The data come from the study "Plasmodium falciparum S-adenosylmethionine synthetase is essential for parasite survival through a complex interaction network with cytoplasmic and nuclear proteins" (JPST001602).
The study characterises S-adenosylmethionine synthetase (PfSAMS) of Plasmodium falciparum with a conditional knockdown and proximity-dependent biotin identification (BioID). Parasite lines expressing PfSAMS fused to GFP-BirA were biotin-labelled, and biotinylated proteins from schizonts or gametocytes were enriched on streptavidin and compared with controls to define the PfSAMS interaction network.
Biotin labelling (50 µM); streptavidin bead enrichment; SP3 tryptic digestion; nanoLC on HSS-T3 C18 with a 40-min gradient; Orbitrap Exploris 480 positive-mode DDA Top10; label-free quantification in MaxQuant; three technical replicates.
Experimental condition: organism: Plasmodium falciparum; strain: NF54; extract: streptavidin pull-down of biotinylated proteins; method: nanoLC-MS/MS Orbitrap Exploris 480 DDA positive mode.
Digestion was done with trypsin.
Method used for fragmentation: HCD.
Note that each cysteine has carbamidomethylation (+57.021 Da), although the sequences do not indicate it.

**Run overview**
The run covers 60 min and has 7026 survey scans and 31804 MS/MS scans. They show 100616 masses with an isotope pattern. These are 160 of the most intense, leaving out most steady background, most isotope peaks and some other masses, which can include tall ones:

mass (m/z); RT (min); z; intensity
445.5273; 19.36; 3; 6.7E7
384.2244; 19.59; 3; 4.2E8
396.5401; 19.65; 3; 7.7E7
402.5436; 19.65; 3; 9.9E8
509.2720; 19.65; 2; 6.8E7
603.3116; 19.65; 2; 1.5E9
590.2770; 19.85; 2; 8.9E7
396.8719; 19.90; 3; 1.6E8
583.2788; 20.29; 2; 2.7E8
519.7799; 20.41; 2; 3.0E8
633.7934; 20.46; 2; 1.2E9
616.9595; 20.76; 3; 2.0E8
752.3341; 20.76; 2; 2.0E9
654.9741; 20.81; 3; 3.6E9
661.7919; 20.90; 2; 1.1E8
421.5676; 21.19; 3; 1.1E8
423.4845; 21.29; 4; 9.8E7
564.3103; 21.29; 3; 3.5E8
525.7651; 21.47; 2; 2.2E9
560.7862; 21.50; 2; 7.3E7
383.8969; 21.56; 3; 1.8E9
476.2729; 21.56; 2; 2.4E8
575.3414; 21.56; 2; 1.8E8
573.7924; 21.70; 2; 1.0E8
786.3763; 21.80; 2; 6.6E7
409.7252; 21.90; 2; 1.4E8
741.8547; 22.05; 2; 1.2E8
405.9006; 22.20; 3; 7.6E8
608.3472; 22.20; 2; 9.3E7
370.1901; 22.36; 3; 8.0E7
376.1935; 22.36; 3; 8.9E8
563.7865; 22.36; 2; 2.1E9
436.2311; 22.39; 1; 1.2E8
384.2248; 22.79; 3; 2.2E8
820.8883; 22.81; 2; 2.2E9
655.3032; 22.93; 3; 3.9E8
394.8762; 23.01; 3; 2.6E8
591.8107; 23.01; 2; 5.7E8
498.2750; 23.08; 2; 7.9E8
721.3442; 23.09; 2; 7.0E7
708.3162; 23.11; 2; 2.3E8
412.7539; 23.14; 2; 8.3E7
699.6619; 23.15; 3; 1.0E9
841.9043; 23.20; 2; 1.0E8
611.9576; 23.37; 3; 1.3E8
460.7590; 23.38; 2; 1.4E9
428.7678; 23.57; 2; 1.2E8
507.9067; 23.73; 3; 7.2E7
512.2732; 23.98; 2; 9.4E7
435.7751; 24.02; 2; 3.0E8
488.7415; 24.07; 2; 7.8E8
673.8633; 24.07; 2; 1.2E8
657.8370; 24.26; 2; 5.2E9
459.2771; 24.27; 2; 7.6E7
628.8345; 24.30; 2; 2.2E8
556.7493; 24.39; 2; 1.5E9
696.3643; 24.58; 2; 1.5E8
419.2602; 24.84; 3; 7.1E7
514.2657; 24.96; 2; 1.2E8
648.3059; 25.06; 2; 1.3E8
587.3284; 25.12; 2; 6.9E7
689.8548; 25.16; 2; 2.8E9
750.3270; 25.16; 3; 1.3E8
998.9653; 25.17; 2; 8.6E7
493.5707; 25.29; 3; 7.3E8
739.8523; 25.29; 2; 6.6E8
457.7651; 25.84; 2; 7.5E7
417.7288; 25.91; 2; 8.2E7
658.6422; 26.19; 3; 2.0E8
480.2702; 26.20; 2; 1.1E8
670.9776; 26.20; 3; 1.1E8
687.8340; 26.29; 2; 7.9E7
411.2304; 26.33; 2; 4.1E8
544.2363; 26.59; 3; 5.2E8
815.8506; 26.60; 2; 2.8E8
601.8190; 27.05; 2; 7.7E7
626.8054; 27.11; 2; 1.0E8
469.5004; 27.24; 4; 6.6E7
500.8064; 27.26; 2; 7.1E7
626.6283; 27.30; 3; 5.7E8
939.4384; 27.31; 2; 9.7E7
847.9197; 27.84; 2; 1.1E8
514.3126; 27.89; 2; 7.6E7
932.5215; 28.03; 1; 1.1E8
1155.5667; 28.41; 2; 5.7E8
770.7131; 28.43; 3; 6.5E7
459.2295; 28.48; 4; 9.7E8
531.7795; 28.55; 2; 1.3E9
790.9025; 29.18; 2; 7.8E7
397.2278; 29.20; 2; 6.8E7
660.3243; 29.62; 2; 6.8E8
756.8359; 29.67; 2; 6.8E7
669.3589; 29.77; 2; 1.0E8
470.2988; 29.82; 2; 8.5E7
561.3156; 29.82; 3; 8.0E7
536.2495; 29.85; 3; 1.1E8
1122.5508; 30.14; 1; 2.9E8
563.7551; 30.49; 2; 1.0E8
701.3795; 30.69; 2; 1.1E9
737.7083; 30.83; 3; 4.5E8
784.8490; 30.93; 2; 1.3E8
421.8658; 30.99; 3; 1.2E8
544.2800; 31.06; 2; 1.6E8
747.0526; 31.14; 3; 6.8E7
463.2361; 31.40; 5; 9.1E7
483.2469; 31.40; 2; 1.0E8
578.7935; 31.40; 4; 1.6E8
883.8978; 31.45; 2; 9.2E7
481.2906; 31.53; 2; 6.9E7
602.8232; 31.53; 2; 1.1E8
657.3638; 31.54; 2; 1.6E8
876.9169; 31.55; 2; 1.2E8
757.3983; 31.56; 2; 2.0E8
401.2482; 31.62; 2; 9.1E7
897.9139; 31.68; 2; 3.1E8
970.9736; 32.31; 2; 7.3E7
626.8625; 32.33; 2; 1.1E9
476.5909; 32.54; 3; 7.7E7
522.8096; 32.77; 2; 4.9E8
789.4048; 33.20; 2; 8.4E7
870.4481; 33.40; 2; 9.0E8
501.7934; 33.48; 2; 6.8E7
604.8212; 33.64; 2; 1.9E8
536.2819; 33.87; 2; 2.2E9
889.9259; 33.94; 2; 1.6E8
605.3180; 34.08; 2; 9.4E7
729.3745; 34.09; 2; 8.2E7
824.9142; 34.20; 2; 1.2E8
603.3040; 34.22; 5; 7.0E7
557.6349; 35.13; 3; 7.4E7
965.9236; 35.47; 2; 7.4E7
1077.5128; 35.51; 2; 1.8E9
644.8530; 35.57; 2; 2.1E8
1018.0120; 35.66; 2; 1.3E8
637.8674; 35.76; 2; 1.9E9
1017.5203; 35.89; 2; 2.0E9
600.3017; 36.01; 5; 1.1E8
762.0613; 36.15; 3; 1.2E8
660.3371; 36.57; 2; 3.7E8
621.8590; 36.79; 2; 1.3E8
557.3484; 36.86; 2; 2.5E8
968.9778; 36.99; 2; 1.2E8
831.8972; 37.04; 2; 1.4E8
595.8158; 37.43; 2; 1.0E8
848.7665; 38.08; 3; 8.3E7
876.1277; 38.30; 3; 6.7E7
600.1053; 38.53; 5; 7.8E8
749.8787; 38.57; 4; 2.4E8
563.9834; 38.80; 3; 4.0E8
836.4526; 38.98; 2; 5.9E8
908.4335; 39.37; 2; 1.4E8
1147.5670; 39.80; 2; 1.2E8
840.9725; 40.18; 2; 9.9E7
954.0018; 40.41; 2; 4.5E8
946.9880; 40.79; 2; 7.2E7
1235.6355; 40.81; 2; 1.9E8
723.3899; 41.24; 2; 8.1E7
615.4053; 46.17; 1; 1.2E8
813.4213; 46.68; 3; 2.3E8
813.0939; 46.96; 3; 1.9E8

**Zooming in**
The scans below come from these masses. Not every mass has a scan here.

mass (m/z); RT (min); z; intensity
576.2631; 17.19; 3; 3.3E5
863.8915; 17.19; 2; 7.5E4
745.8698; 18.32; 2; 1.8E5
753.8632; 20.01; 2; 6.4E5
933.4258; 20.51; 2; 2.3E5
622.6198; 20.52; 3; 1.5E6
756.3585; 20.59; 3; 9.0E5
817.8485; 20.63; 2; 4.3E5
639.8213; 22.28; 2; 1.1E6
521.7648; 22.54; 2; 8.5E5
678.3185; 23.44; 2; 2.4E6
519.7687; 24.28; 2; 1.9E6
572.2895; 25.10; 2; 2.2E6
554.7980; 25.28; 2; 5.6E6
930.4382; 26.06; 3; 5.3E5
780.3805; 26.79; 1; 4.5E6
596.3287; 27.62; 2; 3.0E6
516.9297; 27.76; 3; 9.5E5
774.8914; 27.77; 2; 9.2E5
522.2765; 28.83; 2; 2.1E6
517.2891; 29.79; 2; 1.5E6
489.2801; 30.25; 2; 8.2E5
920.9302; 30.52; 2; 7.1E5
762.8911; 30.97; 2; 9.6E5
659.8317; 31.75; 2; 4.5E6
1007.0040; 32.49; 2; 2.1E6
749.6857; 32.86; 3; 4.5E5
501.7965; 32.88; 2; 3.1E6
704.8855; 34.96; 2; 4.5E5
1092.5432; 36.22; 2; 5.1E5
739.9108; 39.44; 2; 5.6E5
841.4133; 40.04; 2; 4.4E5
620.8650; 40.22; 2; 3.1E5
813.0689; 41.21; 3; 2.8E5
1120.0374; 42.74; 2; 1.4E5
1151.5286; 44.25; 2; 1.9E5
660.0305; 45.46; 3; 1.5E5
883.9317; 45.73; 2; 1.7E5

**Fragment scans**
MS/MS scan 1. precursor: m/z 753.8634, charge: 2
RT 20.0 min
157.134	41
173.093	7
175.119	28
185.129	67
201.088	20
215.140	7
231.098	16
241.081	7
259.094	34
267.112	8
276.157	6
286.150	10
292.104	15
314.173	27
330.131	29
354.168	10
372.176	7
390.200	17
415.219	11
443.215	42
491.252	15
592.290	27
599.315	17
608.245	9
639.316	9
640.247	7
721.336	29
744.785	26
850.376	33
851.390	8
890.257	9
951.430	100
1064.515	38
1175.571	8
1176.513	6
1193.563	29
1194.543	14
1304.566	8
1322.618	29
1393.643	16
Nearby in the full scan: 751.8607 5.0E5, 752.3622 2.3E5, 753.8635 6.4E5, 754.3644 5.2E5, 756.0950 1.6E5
Interpretation: IAEEITEETTNEK
Assignment confidence: high
Marked peaks:
mz,ion
951.43,y8
185.13,b2
443.22,b4
157.13,a2
1064.52,y9
259.09,internal-EE
850.38,y7
1322.62,y11
1193.56,y10
330.13,internal-AEE
721.34,y6
314.17,b3
592.29,y5
201.09,internal-AE
390.20,y3
1393.64,y12
231.10,internal-TE
491.25,y4
415.22,a4
354.17,internal-EEI-H2O
1304.57,y11-H2O
372.18,internal-EEI
241.08,internal-EE-H2O
215.14,internal-IT
173.09,internal-AE-CO
276.16,y2
1176.51,y10-NH3

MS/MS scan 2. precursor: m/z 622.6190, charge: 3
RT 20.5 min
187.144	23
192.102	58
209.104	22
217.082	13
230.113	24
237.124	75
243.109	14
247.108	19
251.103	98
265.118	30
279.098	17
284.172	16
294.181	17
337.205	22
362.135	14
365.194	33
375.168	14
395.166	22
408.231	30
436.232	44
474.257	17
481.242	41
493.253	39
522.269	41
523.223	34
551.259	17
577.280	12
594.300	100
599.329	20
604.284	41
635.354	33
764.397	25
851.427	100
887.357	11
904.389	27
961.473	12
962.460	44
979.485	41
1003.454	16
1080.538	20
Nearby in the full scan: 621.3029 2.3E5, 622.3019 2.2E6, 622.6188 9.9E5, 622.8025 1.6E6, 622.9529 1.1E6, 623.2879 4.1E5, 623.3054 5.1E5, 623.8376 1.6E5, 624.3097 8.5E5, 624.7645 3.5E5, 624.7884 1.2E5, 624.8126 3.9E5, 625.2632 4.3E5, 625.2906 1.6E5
Interpretation: DYTLQNQVNNYNDHK
Assignment confidence: fairly high
Marked peaks:
mz,ion
251.10,a2
962.46,b8
904.39,y7
279.10,b2
1003.45,y8
284.17,y2
362.14,b3-H2O
887.36,y7-NH3
Likely interfering peptide: YTQSEINNFK, charge 2, m/z 622.30; its peaks: b2 265.12, y2 294.18, y4 522.27, y5 635.35, y6 764.40, y7 851.43, y8 979.49, y9 1080.54

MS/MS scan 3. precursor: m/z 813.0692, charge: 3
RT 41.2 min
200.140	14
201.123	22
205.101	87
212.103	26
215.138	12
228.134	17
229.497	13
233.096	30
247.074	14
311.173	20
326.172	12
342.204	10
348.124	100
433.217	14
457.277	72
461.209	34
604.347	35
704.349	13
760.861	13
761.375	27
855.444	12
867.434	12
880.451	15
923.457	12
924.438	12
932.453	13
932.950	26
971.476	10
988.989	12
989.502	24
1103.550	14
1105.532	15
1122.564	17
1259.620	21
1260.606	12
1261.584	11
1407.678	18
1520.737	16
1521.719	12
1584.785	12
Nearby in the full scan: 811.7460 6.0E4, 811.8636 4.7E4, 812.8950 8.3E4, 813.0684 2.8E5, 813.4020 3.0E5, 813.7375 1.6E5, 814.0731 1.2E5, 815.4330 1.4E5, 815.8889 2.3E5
Interpretation: TMDLIETLNFHQNFEFPNVK
Assignment confidence: high
Marked peaks:
mz,ion
348.12,b3
205.10,a2
457.28,y4
604.35,y5
461.21,b4
233.10,b2
932.95,y15 2+ iso1
212.10,internal-PN
1259.62,y10
311.17,internal-PNV
1122.56,y9
228.13,internal-LN
1520.74,y12
880.45,y7
1105.53,y9-NH3
200.14,internal-LN-CO
247.07,internal-MD
760.86,y12 2+
932.45,y15 2+
923.46,y15-H2O 2+
988.99,y16 2+
215.14,internal-TL
342.20,internal-DLI

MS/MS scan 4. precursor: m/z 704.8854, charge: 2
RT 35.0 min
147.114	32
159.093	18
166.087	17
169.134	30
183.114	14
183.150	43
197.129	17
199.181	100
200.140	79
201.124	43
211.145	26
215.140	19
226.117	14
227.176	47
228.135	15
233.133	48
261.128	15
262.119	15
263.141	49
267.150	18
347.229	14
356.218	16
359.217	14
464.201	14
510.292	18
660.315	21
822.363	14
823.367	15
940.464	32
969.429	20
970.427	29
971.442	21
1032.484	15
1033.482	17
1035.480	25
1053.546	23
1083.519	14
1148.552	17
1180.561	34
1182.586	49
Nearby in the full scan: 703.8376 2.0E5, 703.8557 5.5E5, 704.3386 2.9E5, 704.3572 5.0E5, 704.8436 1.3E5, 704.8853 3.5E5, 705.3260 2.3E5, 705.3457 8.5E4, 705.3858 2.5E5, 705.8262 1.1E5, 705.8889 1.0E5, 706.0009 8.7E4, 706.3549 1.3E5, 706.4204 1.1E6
Interpretation: LIELSDDIYSLK
Assignment confidence: high
Marked peaks:
mz,ion
199.18,a2
1182.59,y10
227.18,b2
940.46,y8
147.11,y1
1053.55,y9
510.29,y4
356.22,b3
347.23,y3

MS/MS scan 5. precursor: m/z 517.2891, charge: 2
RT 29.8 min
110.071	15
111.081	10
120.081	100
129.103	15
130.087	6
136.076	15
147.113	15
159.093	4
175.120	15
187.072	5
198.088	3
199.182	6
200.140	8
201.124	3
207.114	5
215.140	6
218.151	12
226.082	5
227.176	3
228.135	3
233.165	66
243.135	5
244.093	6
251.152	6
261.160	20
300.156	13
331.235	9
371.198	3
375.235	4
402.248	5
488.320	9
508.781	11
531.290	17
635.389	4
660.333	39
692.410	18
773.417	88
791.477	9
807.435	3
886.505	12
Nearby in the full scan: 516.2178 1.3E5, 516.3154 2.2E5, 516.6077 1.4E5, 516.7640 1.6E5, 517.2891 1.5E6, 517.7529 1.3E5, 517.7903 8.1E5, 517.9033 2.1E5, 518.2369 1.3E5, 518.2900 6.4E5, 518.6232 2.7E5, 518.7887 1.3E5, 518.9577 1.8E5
Interpretation: FLLEENIR
Assignment confidence: high
Marked peaks:
mz,ion
120.08,F immonium
773.42,y6
233.17,a2
660.33,y5
261.16,b2
531.29,y4
175.12,y1
886.51,y7
508.78,precursor-NH3 2+
200.14,internal-NI-CO
199.18,internal-LL-CO
215.14,internal-LE-CO
244.09,internal-EN
402.25,y3
226.08,internal-EN-H2O
243.14,internal-LE
228.14,internal-NI
227.18,internal-LL

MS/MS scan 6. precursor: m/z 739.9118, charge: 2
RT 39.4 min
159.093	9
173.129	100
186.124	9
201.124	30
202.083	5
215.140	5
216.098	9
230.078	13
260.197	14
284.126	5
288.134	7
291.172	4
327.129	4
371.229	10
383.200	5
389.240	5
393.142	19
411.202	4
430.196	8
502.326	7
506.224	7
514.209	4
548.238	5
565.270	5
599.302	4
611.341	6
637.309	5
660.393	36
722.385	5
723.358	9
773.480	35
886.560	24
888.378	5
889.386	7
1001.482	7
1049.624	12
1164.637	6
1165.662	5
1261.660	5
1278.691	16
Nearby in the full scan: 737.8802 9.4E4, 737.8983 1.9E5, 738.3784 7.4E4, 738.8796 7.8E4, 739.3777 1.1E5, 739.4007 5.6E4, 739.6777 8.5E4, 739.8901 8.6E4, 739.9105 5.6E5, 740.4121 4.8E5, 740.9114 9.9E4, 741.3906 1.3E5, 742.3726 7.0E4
Interpretation: SINDYLIGTLELK
Assignment confidence: high
Marked peaks:
mz,ion
173.13,a2
660.39,y6
773.48,y7
201.12,b2
886.56,y8
393.14,internal-NDY
1278.69,y11
260.20,y2
230.08,internal-ND
1049.62,y9
371.23,y3-H2O
430.20,b4
502.33,y4
506.22,internal-INDY
215.14,internal-TL
1261.66,y11-NH3
202.08,internal-ND-CO
389.24,y3

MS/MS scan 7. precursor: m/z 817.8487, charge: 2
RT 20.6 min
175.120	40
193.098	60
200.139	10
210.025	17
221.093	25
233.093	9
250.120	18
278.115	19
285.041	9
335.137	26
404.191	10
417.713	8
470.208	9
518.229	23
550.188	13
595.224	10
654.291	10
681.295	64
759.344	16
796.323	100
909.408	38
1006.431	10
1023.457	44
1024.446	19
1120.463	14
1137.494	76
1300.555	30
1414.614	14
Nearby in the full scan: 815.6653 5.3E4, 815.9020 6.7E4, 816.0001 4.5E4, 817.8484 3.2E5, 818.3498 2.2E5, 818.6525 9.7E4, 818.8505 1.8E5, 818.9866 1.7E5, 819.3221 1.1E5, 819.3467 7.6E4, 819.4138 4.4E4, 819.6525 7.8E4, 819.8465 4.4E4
Interpretation: GYNYNNIDYNNDR
Assignment confidence: high
Marked peaks:
mz,ion
796.32,y6
1137.49,y9
681.30,y5
193.10,a2
1023.46,y8
175.12,y1
909.41,y7
1300.56,y10
335.14,b3
221.09,b2
518.23,y4
278.12,internal-YN
250.12,internal-YN-CO
1120.46,y9-NH3
1414.61,y11
1006.43,y8-NH3
595.22,b5-NH3
404.19,y3

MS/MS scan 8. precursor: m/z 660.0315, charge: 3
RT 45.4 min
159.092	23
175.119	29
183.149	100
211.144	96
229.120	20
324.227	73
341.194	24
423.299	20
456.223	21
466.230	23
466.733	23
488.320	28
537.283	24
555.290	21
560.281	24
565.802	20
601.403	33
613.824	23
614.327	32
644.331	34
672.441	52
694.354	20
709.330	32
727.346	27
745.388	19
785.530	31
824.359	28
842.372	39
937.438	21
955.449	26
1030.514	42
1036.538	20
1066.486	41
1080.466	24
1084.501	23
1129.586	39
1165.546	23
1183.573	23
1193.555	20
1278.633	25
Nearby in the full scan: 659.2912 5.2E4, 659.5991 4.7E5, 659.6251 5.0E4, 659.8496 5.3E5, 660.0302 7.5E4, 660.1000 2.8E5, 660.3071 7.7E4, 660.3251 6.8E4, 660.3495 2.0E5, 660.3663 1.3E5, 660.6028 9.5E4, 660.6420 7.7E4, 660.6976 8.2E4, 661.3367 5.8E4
Interpretation: KDMTFEQAEILALTVLR
Assignment confidence: fairly high
Marked peaks:
mz,ion
672.44,y6
601.40,y5
785.53,y7
175.12,y1
488.32,y4
1080.47,b9
1193.56,b10

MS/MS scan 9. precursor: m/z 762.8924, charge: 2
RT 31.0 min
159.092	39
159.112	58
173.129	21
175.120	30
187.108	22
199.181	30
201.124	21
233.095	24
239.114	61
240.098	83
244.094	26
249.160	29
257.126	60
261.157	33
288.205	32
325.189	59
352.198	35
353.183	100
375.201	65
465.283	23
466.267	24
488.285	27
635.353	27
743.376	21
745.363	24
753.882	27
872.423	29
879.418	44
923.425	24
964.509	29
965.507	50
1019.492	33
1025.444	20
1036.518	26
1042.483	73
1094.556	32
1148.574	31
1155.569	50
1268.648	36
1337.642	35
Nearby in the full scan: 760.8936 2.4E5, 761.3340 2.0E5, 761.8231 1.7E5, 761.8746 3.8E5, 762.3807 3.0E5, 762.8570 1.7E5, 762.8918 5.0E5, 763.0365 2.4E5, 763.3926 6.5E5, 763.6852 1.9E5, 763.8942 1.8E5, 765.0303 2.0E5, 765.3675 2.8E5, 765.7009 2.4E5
Interpretation: QQILYDEFINNK
Assignment confidence: high
Marked peaks:
mz,ion
353.18,b3-NH3
240.10,b2-NH3
1042.48,y8
375.20,y3
239.11,b2-H2O
257.13,b2
1155.57,y9
879.42,y7
1268.65,y10
352.20,b3-H2O
261.16,y2
1019.49,b8-H2O
872.42,b7-H2O
753.88,precursor-H2O 2+
488.29,y4
635.35,y5
466.27,b4-NH3
465.28,b4-H2O
743.38,b6-H2O
1025.44,y8-NH3

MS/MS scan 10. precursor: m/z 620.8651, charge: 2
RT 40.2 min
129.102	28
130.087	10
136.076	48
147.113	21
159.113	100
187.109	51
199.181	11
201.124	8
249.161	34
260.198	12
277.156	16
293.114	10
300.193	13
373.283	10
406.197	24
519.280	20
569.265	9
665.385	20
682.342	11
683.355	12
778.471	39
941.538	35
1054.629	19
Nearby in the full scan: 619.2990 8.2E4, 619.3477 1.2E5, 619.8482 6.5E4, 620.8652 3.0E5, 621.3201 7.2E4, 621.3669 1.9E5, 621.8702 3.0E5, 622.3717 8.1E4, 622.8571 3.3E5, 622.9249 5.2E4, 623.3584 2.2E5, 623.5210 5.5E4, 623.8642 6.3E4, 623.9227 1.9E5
Interpretation: SVIYIYELIK
Assignment confidence: high
Marked peaks:
mz,ion
159.11,a2
187.11,b2
136.08,Y immonium
778.47,y6
941.54,y7
249.16,internal-IY-CO
129.10,y1-H2O
406.20,internal-IYE
147.11,y1
665.39,y5
519.28,internal-IYEL
1054.63,y8
277.16,internal-IY
300.19,b3
260.20,y2
130.09,y1-NH3
293.11,internal-YE
373.28,y3
569.27,internal-YIYE

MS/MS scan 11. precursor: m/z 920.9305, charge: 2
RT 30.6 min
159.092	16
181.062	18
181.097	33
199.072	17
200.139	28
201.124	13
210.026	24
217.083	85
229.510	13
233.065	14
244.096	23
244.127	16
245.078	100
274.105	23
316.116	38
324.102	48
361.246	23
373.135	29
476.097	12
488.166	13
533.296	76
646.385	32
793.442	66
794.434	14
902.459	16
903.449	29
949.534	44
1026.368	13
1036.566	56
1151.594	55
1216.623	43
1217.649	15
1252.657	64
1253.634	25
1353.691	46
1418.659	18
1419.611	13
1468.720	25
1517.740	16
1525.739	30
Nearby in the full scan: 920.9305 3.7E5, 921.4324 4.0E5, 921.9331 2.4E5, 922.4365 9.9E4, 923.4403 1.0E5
Interpretation: DEAGDTTDSGVFIGDTLK
Assignment confidence: high
Marked peaks:
mz,ion
245.08,b2
217.08,a2
533.30,y5
793.44,y7
1252.66,y12
1036.57,y10
1151.59,y11
1353.69,y13
949.53,y9
316.12,b3
646.39,y6
1525.74,y15
373.14,b4
1468.72,y14
361.25,y3
274.11,internal-GDT
488.17,b5

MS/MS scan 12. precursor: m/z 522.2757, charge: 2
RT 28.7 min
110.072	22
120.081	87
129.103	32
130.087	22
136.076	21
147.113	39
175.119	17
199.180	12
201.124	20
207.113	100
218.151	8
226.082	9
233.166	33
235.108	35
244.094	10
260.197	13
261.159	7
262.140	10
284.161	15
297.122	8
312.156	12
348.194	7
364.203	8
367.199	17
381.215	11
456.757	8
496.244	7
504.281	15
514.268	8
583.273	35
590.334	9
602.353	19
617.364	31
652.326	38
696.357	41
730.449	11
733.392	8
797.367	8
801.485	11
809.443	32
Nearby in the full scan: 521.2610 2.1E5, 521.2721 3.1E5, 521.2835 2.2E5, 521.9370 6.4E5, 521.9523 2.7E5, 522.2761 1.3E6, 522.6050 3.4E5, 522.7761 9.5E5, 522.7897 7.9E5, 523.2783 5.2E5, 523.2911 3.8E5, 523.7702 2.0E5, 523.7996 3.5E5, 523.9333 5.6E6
Interpretation: SFIISDYAK
Assignment confidence: high
Marked peaks:
mz,ion
207.11,a2
120.08,F immonium
696.36,y6
147.11,y1
583.27,y5
235.11,b2
233.17,internal-FI-CO
129.10,y1-H2O
809.44,y7
130.09,y1-NH3
136.08,Y immonium
201.12,y2-NH3
381.22,y3
218.15,y2
261.16,internal-FI
348.19,b3
496.24,y4

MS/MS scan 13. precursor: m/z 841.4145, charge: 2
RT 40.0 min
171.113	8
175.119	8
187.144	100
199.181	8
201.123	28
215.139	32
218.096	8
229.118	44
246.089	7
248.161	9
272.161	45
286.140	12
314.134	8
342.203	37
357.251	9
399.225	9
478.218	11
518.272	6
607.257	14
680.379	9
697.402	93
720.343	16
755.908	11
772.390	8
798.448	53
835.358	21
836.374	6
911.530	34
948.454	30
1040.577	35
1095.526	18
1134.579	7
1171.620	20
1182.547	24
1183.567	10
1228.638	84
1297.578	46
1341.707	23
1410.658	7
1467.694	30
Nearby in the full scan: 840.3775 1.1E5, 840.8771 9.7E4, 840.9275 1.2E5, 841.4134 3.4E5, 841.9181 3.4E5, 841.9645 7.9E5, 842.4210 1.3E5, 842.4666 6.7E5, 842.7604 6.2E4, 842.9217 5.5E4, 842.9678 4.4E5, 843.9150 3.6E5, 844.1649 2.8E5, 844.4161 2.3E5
Interpretation: TLGIDSFLDIEDDTK
Assignment confidence: high
Marked peaks:
mz,ion
187.14,a2
1297.58,y11
272.16,b3
229.12,internal-ID
342.20,internal-LDI
215.14,b2
948.45,y8
1467.69,y13
201.12,internal-ID-CO
1182.55,y10
835.36,y7
1095.53,y9
720.34,y6
607.26,y5
286.14,internal-GID
478.22,y4
399.23,internal-LGID
248.16,y2
171.11,internal-LG
1410.66,y12

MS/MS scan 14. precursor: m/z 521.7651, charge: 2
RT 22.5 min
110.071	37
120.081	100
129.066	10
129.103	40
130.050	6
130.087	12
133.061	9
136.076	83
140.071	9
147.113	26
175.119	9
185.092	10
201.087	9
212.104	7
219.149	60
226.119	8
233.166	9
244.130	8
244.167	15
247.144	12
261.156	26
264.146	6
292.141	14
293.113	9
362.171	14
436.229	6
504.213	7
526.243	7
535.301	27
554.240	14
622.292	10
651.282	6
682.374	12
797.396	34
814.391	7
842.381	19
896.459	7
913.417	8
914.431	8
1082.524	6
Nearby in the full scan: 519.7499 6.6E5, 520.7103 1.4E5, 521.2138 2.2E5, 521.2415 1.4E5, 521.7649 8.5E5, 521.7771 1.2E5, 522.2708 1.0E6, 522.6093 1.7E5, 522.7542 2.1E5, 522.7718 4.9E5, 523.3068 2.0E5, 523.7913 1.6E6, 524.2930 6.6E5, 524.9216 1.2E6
Interpretation: QTYEFINK
Assignment confidence: low
Marked peaks:
mz,ion
120.08,F immonium
136.08,Y immonium
129.10,y1-H2O
147.11,y1
261.16,y2
130.09,y1-NH3
244.13,y2-NH3
896.46,y7-H2O
212.10,b2-H2O
504.21,b4-H2O
651.28,b5-H2O

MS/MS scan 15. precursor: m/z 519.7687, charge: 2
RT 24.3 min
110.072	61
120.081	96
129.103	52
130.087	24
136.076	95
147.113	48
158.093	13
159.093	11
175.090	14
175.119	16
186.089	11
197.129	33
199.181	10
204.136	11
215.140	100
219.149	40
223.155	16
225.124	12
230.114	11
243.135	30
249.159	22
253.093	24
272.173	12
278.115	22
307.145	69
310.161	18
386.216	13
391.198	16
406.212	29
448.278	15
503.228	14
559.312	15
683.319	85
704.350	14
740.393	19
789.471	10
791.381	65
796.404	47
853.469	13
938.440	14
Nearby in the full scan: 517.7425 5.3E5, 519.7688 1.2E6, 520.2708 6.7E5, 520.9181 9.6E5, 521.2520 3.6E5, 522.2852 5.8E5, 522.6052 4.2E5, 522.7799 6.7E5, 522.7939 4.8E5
Interpretation: ELLYNVCK
Assignment confidence: high
Marked peaks:
mz,ion
215.14,a2
136.08,Y immonium
683.32,y5
307.15,y2
129.10,y1-H2O
147.11,y1
796.40,y6
243.14,b2
406.21,y3
130.09,y1-NH3
278.12,internal-YN
391.20,internal-LYN
503.23,y4-NH3
225.12,b2-H2O

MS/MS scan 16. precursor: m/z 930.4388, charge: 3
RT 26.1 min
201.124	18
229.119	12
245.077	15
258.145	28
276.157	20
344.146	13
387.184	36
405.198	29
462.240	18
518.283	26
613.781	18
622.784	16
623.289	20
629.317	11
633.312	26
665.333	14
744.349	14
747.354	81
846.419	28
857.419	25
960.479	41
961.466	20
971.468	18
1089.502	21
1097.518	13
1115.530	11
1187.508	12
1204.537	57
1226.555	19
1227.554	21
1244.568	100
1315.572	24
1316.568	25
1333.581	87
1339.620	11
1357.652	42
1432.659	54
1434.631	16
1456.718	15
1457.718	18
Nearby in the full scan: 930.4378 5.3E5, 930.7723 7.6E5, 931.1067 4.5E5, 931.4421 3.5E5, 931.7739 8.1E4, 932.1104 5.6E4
Interpretation: IKEEEDINGSEIVEDENVNDIEEK
Assignment confidence: high
Marked peaks:
mz,ion
1244.57,b11
1333.58,y11
747.35,y6
1204.54,y10
1432.66,y12
1357.65,b12
960.48,y8
387.18,y3-H2O
405.20,y3
846.42,y7
258.15,y2-H2O
518.28,y4
633.31,y5
1316.57,y11-NH3
857.42,b7
1315.57,y11-H2O
1089.50,y9
1227.55,b11-NH3
276.16,y2
623.29,b11 2+ iso1
1226.56,b11-H2O
971.47,b8
1457.72,b13 iso1
201.12,internal-DI-CO
613.78,b11-H2O 2+
622.78,b11 2+
1456.72,b13
245.08,internal-ED
744.35,b6
344.15,internal-VED
1097.52,b10-H2O
229.12,internal-DI
1187.51,y10-NH3
1339.62,b12-H2O
1115.53,b10
629.32,b5

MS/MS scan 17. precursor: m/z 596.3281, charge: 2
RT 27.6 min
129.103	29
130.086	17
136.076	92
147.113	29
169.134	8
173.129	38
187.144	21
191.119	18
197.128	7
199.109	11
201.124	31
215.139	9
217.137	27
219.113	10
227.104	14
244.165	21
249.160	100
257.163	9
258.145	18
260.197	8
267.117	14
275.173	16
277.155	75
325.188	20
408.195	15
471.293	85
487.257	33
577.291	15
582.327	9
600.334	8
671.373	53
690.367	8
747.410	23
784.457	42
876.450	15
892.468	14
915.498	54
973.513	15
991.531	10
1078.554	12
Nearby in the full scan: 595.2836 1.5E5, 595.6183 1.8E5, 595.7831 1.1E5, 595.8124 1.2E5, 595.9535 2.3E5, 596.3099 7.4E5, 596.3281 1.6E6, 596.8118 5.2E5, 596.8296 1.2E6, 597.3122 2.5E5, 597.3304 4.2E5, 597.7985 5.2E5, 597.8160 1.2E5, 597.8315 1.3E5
Interpretation: IYMIAEPVQK
Assignment confidence: high
Marked peaks:
mz,ion
249.16,a2
136.08,Y immonium
471.29,y4
277.16,b2
915.50,y8
671.37,y6
784.46,y7
147.11,y1
129.10,y1-H2O
325.19,internal-PVQ
258.15,y2-NH3
130.09,y1-NH3
275.17,y2
408.20,b3
227.10,internal-EP
1078.55,y9
199.11,internal-EP-CO
582.33,y5-H2O
257.16,y2-H2O
600.33,y5
169.13,internal-PV-CO
197.13,internal-PV

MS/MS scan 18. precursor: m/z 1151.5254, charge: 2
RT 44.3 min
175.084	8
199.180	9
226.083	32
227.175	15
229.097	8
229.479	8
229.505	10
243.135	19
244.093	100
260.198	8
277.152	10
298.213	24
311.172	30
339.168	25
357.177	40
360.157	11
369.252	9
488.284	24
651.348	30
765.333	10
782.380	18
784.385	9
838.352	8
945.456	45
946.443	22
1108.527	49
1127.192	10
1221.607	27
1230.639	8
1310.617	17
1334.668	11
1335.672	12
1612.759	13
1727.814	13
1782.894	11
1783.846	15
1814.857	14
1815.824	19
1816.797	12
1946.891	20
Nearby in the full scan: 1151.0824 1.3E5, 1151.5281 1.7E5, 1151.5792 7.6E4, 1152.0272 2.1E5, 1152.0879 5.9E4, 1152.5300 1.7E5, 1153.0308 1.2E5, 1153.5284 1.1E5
Interpretation: ENIMSDDYLLYYMYNNIK
Assignment confidence: high
Marked peaks:
mz,ion
244.09,b2
1108.53,y8
945.46,y7
357.18,b3
226.08,b2-H2O
651.35,y5
1221.61,y9
339.17,b3-H2O
488.28,y4
782.38,y6
227.18,internal-LL
1814.86,y14
1612.76,y12
1727.81,y13
1335.67,y10 iso1
1334.67,y10
199.18,internal-LL-CO
260.20,y2

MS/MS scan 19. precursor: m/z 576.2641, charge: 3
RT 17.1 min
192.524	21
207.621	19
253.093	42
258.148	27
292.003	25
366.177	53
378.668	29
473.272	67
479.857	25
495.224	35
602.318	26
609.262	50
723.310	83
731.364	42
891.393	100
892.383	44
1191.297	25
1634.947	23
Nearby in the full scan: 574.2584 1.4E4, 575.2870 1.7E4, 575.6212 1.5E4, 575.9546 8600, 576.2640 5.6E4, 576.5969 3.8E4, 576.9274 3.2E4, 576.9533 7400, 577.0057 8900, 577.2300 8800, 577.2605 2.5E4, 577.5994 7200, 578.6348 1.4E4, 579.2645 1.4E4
Interpretation: DHIENNICEEPTQK
Assignment confidence: high
Marked peaks:
mz,ion
891.39,y7
723.31,b6
473.27,y4
366.18,b3
609.26,b5
253.09,b2
731.36,y6
495.22,b4
258.15,y2-NH3
602.32,y5

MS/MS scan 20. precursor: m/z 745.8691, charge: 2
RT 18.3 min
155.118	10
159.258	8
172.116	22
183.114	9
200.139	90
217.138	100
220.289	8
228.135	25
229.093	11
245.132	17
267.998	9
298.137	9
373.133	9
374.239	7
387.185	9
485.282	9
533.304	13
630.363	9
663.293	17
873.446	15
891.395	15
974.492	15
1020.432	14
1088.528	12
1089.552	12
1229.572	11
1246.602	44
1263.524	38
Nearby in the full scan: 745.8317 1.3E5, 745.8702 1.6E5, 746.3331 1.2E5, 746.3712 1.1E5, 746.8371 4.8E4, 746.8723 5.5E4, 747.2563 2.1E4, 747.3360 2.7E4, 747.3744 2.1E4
Interpretation: MIGTNTNEQQNIK
Assignment confidence: high
Marked peaks:
mz,ion
217.14,a2
200.14,internal-NI-CO
1246.60,y11
228.14,internal-NI
245.13,b2
974.49,y8
873.45,y7
1088.53,y9
1229.57,y11-NH3
630.36,y5
374.24,y3

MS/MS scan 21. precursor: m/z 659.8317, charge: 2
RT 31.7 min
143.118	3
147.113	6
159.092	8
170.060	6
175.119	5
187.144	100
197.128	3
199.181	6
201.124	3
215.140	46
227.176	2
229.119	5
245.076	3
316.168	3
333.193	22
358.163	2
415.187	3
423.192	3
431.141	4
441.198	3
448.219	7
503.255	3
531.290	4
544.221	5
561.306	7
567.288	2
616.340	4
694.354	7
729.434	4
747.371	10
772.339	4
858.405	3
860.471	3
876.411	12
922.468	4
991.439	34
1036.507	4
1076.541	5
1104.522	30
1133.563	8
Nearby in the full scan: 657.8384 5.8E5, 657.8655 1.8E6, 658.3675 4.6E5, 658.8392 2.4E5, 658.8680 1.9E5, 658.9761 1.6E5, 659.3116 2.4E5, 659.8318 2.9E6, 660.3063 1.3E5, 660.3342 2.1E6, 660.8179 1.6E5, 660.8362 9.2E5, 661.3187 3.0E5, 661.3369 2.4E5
Interpretation: TLIDEGELDWK
Assignment confidence: high
Marked peaks:
mz,ion
187.14,a2
215.14,b2
991.44,y8
1104.52,y9
333.19,y2
876.41,y7
747.37,y6
159.09,W immonium
561.31,y4
448.22,y3
199.18,internal-LI-CO
147.11,y1
229.12,internal-ID
431.14,internal-DEGE
858.41,y7-H2O
197.13,b2-H2O
201.12,internal-ID-CO
245.08,internal-DE
316.17,y2-NH3
358.16,internal-IDE
227.18,internal-LI

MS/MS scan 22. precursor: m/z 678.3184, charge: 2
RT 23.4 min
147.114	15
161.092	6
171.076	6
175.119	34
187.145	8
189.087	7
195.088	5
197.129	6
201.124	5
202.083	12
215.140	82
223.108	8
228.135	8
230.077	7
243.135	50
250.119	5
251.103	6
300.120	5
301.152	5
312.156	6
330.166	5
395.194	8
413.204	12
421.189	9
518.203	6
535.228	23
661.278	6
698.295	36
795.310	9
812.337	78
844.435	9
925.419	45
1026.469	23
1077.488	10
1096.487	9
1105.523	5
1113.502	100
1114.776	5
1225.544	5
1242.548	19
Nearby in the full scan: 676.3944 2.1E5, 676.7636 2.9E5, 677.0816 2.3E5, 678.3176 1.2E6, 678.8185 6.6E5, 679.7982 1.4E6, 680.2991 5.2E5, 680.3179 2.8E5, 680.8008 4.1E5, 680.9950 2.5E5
Interpretation: LESTLNYNMDR
Assignment confidence: high
Marked peaks:
mz,ion
1113.50,y9
215.14,a2
812.34,y6
243.14,b2
925.42,y7
698.30,y5
175.12,y1
535.23,y4
1026.47,y8
1242.55,y10
413.20,b4-H2O
795.31,y6-NH3
421.19,y3
228.14,internal-LN
189.09,internal-ST
518.20,y4-NH3
171.08,internal-ST-H2O
161.09,internal-ST-CO
312.16,b3-H2O
330.17,b3

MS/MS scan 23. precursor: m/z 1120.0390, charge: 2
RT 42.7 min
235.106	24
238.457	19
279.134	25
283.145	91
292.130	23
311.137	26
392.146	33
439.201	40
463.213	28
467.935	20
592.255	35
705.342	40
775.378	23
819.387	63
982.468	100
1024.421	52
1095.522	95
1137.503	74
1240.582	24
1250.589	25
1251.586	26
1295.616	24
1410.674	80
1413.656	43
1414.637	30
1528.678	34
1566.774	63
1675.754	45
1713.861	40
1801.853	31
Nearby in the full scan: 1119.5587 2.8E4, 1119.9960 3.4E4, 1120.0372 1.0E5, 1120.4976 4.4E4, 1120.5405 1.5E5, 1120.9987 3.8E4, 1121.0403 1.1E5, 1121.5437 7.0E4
Interpretation: FYQSFGVDSIIYNIENDSK
Assignment confidence: high
Marked peaks:
mz,ion
1095.52,y9
283.15,a2
1410.67,y12
819.39,y7
1566.77,y14
705.34,y6
1713.86,y15
439.20,b3
592.26,y5
463.21,y4
311.14,b2
1240.58,b11-NH3
235.11,internal-SF
775.38,y14-NH3 2+
292.13,internal-YQ
Likely interfering peptide: EDFATFDYILCMDESNLR, charge 2, m/z 1120.00; its peaks: b3 392.15, y8 1024.42, y9 1137.50, y10 1250.59, y11 1413.66, y12 1528.68, y13 1675.75

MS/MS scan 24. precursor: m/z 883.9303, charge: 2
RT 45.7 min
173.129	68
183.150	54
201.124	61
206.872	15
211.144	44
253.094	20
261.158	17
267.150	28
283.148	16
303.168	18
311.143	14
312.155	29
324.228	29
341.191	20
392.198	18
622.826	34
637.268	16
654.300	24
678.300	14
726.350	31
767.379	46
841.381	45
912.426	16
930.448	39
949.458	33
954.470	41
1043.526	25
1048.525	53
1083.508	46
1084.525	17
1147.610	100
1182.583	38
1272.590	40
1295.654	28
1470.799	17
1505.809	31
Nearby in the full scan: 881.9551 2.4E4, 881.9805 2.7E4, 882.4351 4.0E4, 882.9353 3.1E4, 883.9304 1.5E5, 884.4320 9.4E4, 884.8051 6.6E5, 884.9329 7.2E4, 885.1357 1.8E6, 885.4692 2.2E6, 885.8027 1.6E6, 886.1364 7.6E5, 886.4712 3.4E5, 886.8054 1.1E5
Interpretation: SLFFNDLYLFDMNK
Assignment confidence: high
Marked peaks:
mz,ion
173.13,a2
201.12,b2
767.38,y6
1272.59,y10
930.45,y7
1043.53,y8
654.30,y5
392.20,y3
261.16,y2
912.43,y7-H2O
637.27,y5-NH3

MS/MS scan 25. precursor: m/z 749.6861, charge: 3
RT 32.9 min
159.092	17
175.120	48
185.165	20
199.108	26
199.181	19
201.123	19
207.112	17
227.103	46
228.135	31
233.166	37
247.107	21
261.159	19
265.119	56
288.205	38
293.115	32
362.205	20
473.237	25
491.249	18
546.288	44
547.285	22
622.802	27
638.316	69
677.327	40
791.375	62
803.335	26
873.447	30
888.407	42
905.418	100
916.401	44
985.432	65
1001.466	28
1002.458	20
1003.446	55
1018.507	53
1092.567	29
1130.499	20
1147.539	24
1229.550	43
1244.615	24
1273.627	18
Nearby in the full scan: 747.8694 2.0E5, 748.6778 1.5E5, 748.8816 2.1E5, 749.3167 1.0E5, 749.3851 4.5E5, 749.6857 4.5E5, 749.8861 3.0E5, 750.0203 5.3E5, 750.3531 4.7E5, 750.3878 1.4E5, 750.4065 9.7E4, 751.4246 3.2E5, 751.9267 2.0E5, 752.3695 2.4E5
Interpretation: IFCMHGGLSPELNNMEQ(deam)IR
Assignment confidence: high
Marked peaks:
mz,ion
905.42,y7
985.43,b9-H2O
791.38,y6
1003.45,b9
1018.51,y8
175.12,y1
227.10,internal-PE
916.40,b8
546.29,y4
1229.55,b11
677.33,y5
288.21,y2
233.17,a2
228.14,internal-LN
1001.47,y8-NH3
622.80,y10 2+
199.11,internal-PE-CO
803.34,b7
1147.54,y9
1244.62,y10
1130.50,y9-NH3
261.16,b2
201.12,internal-LS

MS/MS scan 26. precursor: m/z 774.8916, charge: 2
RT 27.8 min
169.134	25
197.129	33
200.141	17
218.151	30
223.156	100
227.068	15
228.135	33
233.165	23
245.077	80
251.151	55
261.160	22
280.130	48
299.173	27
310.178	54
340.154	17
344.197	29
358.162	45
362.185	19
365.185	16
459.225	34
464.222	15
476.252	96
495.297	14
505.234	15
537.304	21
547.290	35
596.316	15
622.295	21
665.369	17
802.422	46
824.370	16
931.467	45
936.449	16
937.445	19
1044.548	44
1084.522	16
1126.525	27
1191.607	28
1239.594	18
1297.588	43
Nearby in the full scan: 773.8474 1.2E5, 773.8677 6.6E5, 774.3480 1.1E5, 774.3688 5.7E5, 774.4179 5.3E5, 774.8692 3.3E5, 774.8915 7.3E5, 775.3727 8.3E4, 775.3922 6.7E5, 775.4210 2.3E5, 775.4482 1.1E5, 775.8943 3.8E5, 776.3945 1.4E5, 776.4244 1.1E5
Interpretation: EDLFLEHQNIYK
Assignment confidence: high
Marked peaks:
mz,ion
245.08,b2
310.18,y2
802.42,y6
358.16,b3
931.47,y7
1044.55,y8
1191.61,y9
1126.53,b9
537.30,y4
1239.59,b10
665.37,y5
340.15,b3-H2O
227.07,b2-H2O
596.32,y9 2+
505.23,b4

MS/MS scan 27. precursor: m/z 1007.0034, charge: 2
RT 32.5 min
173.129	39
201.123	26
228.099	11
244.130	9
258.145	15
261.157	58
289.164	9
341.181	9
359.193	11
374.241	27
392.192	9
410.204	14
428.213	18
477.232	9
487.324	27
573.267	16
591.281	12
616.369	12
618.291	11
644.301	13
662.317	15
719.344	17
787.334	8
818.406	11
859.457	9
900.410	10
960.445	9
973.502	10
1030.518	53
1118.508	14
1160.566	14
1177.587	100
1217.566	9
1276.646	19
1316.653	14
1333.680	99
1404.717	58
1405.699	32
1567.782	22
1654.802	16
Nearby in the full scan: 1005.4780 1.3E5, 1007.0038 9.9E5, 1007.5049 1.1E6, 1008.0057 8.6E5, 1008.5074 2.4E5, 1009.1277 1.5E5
Interpretation: SLGTSYAGVFGNNEELINK
Assignment confidence: high
Marked peaks:
mz,ion
1177.59,y10
1333.68,y12
261.16,y2
1404.72,y13
1030.52,y9
173.13,a2
374.24,y3
487.32,y4
201.12,b2
1567.78,y14
1276.65,y11
428.21,b5-H2O
719.34,b8-H2O
1654.80,y15
662.32,b7-H2O
258.15,b3
1316.65,y12-NH3
1160.57,y10-NH3
591.28,b6-H2O
616.37,y5
818.41,b9-H2O
359.19,b4
973.50,y8
341.18,b4-H2O
859.46,y7
244.13,y2-NH3

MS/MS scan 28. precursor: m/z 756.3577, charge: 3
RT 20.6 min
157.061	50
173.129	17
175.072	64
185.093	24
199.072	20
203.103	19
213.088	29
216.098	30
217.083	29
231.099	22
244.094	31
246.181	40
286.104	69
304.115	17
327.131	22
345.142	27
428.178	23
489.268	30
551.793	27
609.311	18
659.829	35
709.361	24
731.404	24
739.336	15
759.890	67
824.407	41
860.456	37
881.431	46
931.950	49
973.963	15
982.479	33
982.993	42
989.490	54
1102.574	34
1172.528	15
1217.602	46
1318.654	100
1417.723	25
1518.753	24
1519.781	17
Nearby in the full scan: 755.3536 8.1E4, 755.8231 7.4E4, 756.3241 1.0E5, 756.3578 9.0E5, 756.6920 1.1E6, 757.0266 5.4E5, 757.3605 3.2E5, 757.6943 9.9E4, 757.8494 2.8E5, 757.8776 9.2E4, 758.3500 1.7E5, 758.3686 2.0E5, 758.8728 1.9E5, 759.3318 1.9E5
Interpretation: SSETTNETVTDIEENKNEVK
Assignment confidence: high
Marked peaks:
mz,ion
1318.65,y11
286.10,b3-H2O
759.89,y13 2+
175.07,b2
989.49,y8
157.06,b2-H2O
931.95,y16 2+
1217.60,y10
881.43,y15 2+
824.41,y14 2+
246.18,y2
860.46,y7
659.83,y11 2+
1102.57,y9
982.48,y17 2+
244.09,internal-NE
216.10,internal-TN
489.27,y4
217.08,internal-SE
213.09,internal-ET-H2O
551.79,y9 2+
345.14,internal-TNE
1417.72,y12
1518.75,y13
731.40,y6
709.36,y12 2+
185.09,internal-TT-H2O
327.13,internal-TNE-H2O
231.10,internal-ET
199.07,internal-SE-H2O
203.10,internal-TT
609.31,y10 2+
304.12,b3
973.96,y17-NH3 2+

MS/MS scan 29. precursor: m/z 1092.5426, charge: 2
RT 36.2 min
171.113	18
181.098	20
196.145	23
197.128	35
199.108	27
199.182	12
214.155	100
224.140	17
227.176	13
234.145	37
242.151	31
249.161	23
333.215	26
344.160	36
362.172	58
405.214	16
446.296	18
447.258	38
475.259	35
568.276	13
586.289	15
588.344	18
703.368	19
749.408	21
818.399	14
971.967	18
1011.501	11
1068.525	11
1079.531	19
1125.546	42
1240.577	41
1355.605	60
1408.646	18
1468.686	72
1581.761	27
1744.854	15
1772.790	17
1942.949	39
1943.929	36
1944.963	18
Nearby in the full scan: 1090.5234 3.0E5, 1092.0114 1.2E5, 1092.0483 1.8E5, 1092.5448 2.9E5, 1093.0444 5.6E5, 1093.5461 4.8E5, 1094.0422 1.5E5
Interpretation: QIPTYILDN(deam)GGFDSSEIVSK
Assignment confidence: high
Marked peaks:
mz,ion
214.16,a2
1468.69,y14
1355.61,y13
362.17,internal-PTY
1125.55,y11
1240.58,y12
1942.95,y18
234.15,y2
344.16,internal-PTY-H2O
475.26,internal-IPTY
242.15,b2
1581.76,y15
199.11,internal-PT
333.22,y3
749.41,y7
181.10,internal-PT-H2O
703.37,internal-PTYILD
171.11,internal-PT-CO
446.30,y4
588.34,internal-PTYIL
971.97,y18 2+
224.14,b2-H2O
586.29,b5-NH3
1744.85,y16
227.18,internal-IL
199.18,internal-IL-CO
1011.50,y9
1068.53,y10

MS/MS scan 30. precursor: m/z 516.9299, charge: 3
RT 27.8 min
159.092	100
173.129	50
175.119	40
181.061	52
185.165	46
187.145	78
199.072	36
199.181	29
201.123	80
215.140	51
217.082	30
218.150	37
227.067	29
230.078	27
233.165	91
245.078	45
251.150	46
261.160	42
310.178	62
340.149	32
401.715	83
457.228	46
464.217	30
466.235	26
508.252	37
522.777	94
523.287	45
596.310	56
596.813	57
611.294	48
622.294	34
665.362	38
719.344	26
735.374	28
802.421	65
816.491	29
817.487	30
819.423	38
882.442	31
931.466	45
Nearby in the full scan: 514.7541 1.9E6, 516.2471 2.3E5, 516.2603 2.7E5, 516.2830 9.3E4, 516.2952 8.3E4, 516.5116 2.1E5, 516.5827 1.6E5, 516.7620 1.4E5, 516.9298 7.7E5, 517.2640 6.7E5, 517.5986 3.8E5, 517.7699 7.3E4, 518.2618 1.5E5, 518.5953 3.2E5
Same neutral mass as scan 26, in a different charge state and at about the same time. Recurring here: that scan's b2, y2, y5, y6, y7 and y9 2+.
Interpretation: EDLFLEHQNIYK
Assignment confidence: high
Marked peaks:
mz,ion
522.78,y8 2+
401.72,y6 2+
802.42,y6
310.18,y2
596.81,y9 2+ iso1
596.31,y9 2+
611.29,b10-H2O 2+
457.23,y7-H2O 2+
245.08,b2
931.47,y7
665.36,y5
508.25,internal-LEHQ
340.15,b3-H2O
217.08,a2
227.07,b2-H2O
466.24,y7 2+

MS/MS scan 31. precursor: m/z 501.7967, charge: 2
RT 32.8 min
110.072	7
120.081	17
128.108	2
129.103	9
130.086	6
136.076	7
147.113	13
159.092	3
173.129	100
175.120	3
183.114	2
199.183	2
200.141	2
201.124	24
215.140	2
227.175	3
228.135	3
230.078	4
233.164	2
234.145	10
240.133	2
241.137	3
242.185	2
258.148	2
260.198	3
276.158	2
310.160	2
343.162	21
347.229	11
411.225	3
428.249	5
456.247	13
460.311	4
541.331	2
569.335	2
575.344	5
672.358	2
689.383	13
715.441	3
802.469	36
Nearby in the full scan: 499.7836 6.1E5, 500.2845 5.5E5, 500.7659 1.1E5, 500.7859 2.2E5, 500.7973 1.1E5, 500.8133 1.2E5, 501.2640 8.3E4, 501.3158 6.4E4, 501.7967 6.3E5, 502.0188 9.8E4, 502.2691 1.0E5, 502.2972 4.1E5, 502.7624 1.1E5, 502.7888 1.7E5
Interpretation: SILNDIISK
Assignment confidence: high
Marked peaks:
mz,ion
173.13,a2
802.47,y7
201.12,b2
343.16,internal-LND
456.25,internal-ILND
689.38,y6
147.11,y1
347.23,y3
234.15,y2
129.10,y1-H2O
130.09,y1-NH3
428.25,b4
575.34,y5
460.31,y4
230.08,internal-ND
228.14,internal-LN
227.18,internal-IL
411.23,b4-NH3
199.18,internal-IL-CO
200.14,internal-LN-CO
672.36,y6-NH3
183.11,b2-H2O

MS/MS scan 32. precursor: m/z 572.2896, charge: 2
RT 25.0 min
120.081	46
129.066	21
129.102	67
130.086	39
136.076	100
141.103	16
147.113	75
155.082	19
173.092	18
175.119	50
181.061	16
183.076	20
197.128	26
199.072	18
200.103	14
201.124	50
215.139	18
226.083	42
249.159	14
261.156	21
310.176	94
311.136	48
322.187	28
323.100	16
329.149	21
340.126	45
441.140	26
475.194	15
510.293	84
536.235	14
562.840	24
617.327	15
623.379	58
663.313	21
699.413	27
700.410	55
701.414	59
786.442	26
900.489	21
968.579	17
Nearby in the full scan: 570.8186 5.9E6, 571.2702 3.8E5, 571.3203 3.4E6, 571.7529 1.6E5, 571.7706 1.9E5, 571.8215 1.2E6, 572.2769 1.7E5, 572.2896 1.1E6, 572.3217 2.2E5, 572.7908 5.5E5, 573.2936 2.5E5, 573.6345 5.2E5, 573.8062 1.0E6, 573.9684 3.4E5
Interpretation: ENNYISIYK
Assignment confidence: high
Marked peaks:
mz,ion
136.08,Y immonium
310.18,y2
510.29,y4
147.11,y1
129.10,y1-H2O
623.38,y5
201.12,internal-IS
340.13,b3-H2O
226.08,b2-H2O
130.09,y1-NH3
786.44,y6
900.49,y7

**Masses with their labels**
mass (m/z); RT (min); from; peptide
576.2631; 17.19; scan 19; DHIENNICEEPTQK
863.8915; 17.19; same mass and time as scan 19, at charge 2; DHIENNICEEPTQK
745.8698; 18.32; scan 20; MIGTNTNEQQNIK
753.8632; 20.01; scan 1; IAEEITEETTNEK
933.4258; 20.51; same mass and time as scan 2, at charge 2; DYTLQNQVNNYNDHK
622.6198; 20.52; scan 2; DYTLQNQVNNYNDHK
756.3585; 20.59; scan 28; SSETTNETVTDIEENKNEVK
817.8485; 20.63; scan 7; GYNYNNIDYNNDR
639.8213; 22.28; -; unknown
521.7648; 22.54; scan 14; QTYEFINK (uncertain)
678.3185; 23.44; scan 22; LESTLNYNMDR
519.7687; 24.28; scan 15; ELLYNVCK
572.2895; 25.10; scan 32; ENNYISIYK
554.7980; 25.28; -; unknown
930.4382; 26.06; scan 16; IKEEEDINGSEIVEDENVNDIEEK
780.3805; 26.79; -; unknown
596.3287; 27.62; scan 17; IYMIAEPVQK
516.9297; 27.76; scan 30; EDLFLEHQNIYK
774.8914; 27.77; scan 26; EDLFLEHQNIYK
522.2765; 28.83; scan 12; SFIISDYAK
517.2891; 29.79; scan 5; FLLEENIR
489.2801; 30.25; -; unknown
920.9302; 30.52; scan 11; DEAGDTTDSGVFIGDTLK
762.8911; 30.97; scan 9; QQILYDEFINNK
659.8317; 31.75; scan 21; TLIDEGELDWK
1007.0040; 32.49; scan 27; SLGTSYAGVFGNNEELINK
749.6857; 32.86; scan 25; IFCMHGGLSPELNNMEQ(deam)IR
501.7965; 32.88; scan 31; SILNDIISK
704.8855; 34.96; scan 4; LIELSDDIYSLK
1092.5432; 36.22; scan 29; QIPTYILDN(deam)GGFDSSEIVSK
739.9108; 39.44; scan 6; SINDYLIGTLELK
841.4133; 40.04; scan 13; TLGIDSFLDIEDDTK
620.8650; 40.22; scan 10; SVIYIYELIK
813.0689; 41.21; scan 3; TMDLIETLNFHQNFEFPNVK
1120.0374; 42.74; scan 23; FYQSFGVDSIIYNIENDSK
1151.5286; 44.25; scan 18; ENIMSDDYLLYYMYNNIK
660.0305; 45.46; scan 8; KDMTFEQAEILALTVLR
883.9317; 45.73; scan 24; SLFFNDLYLFDMNK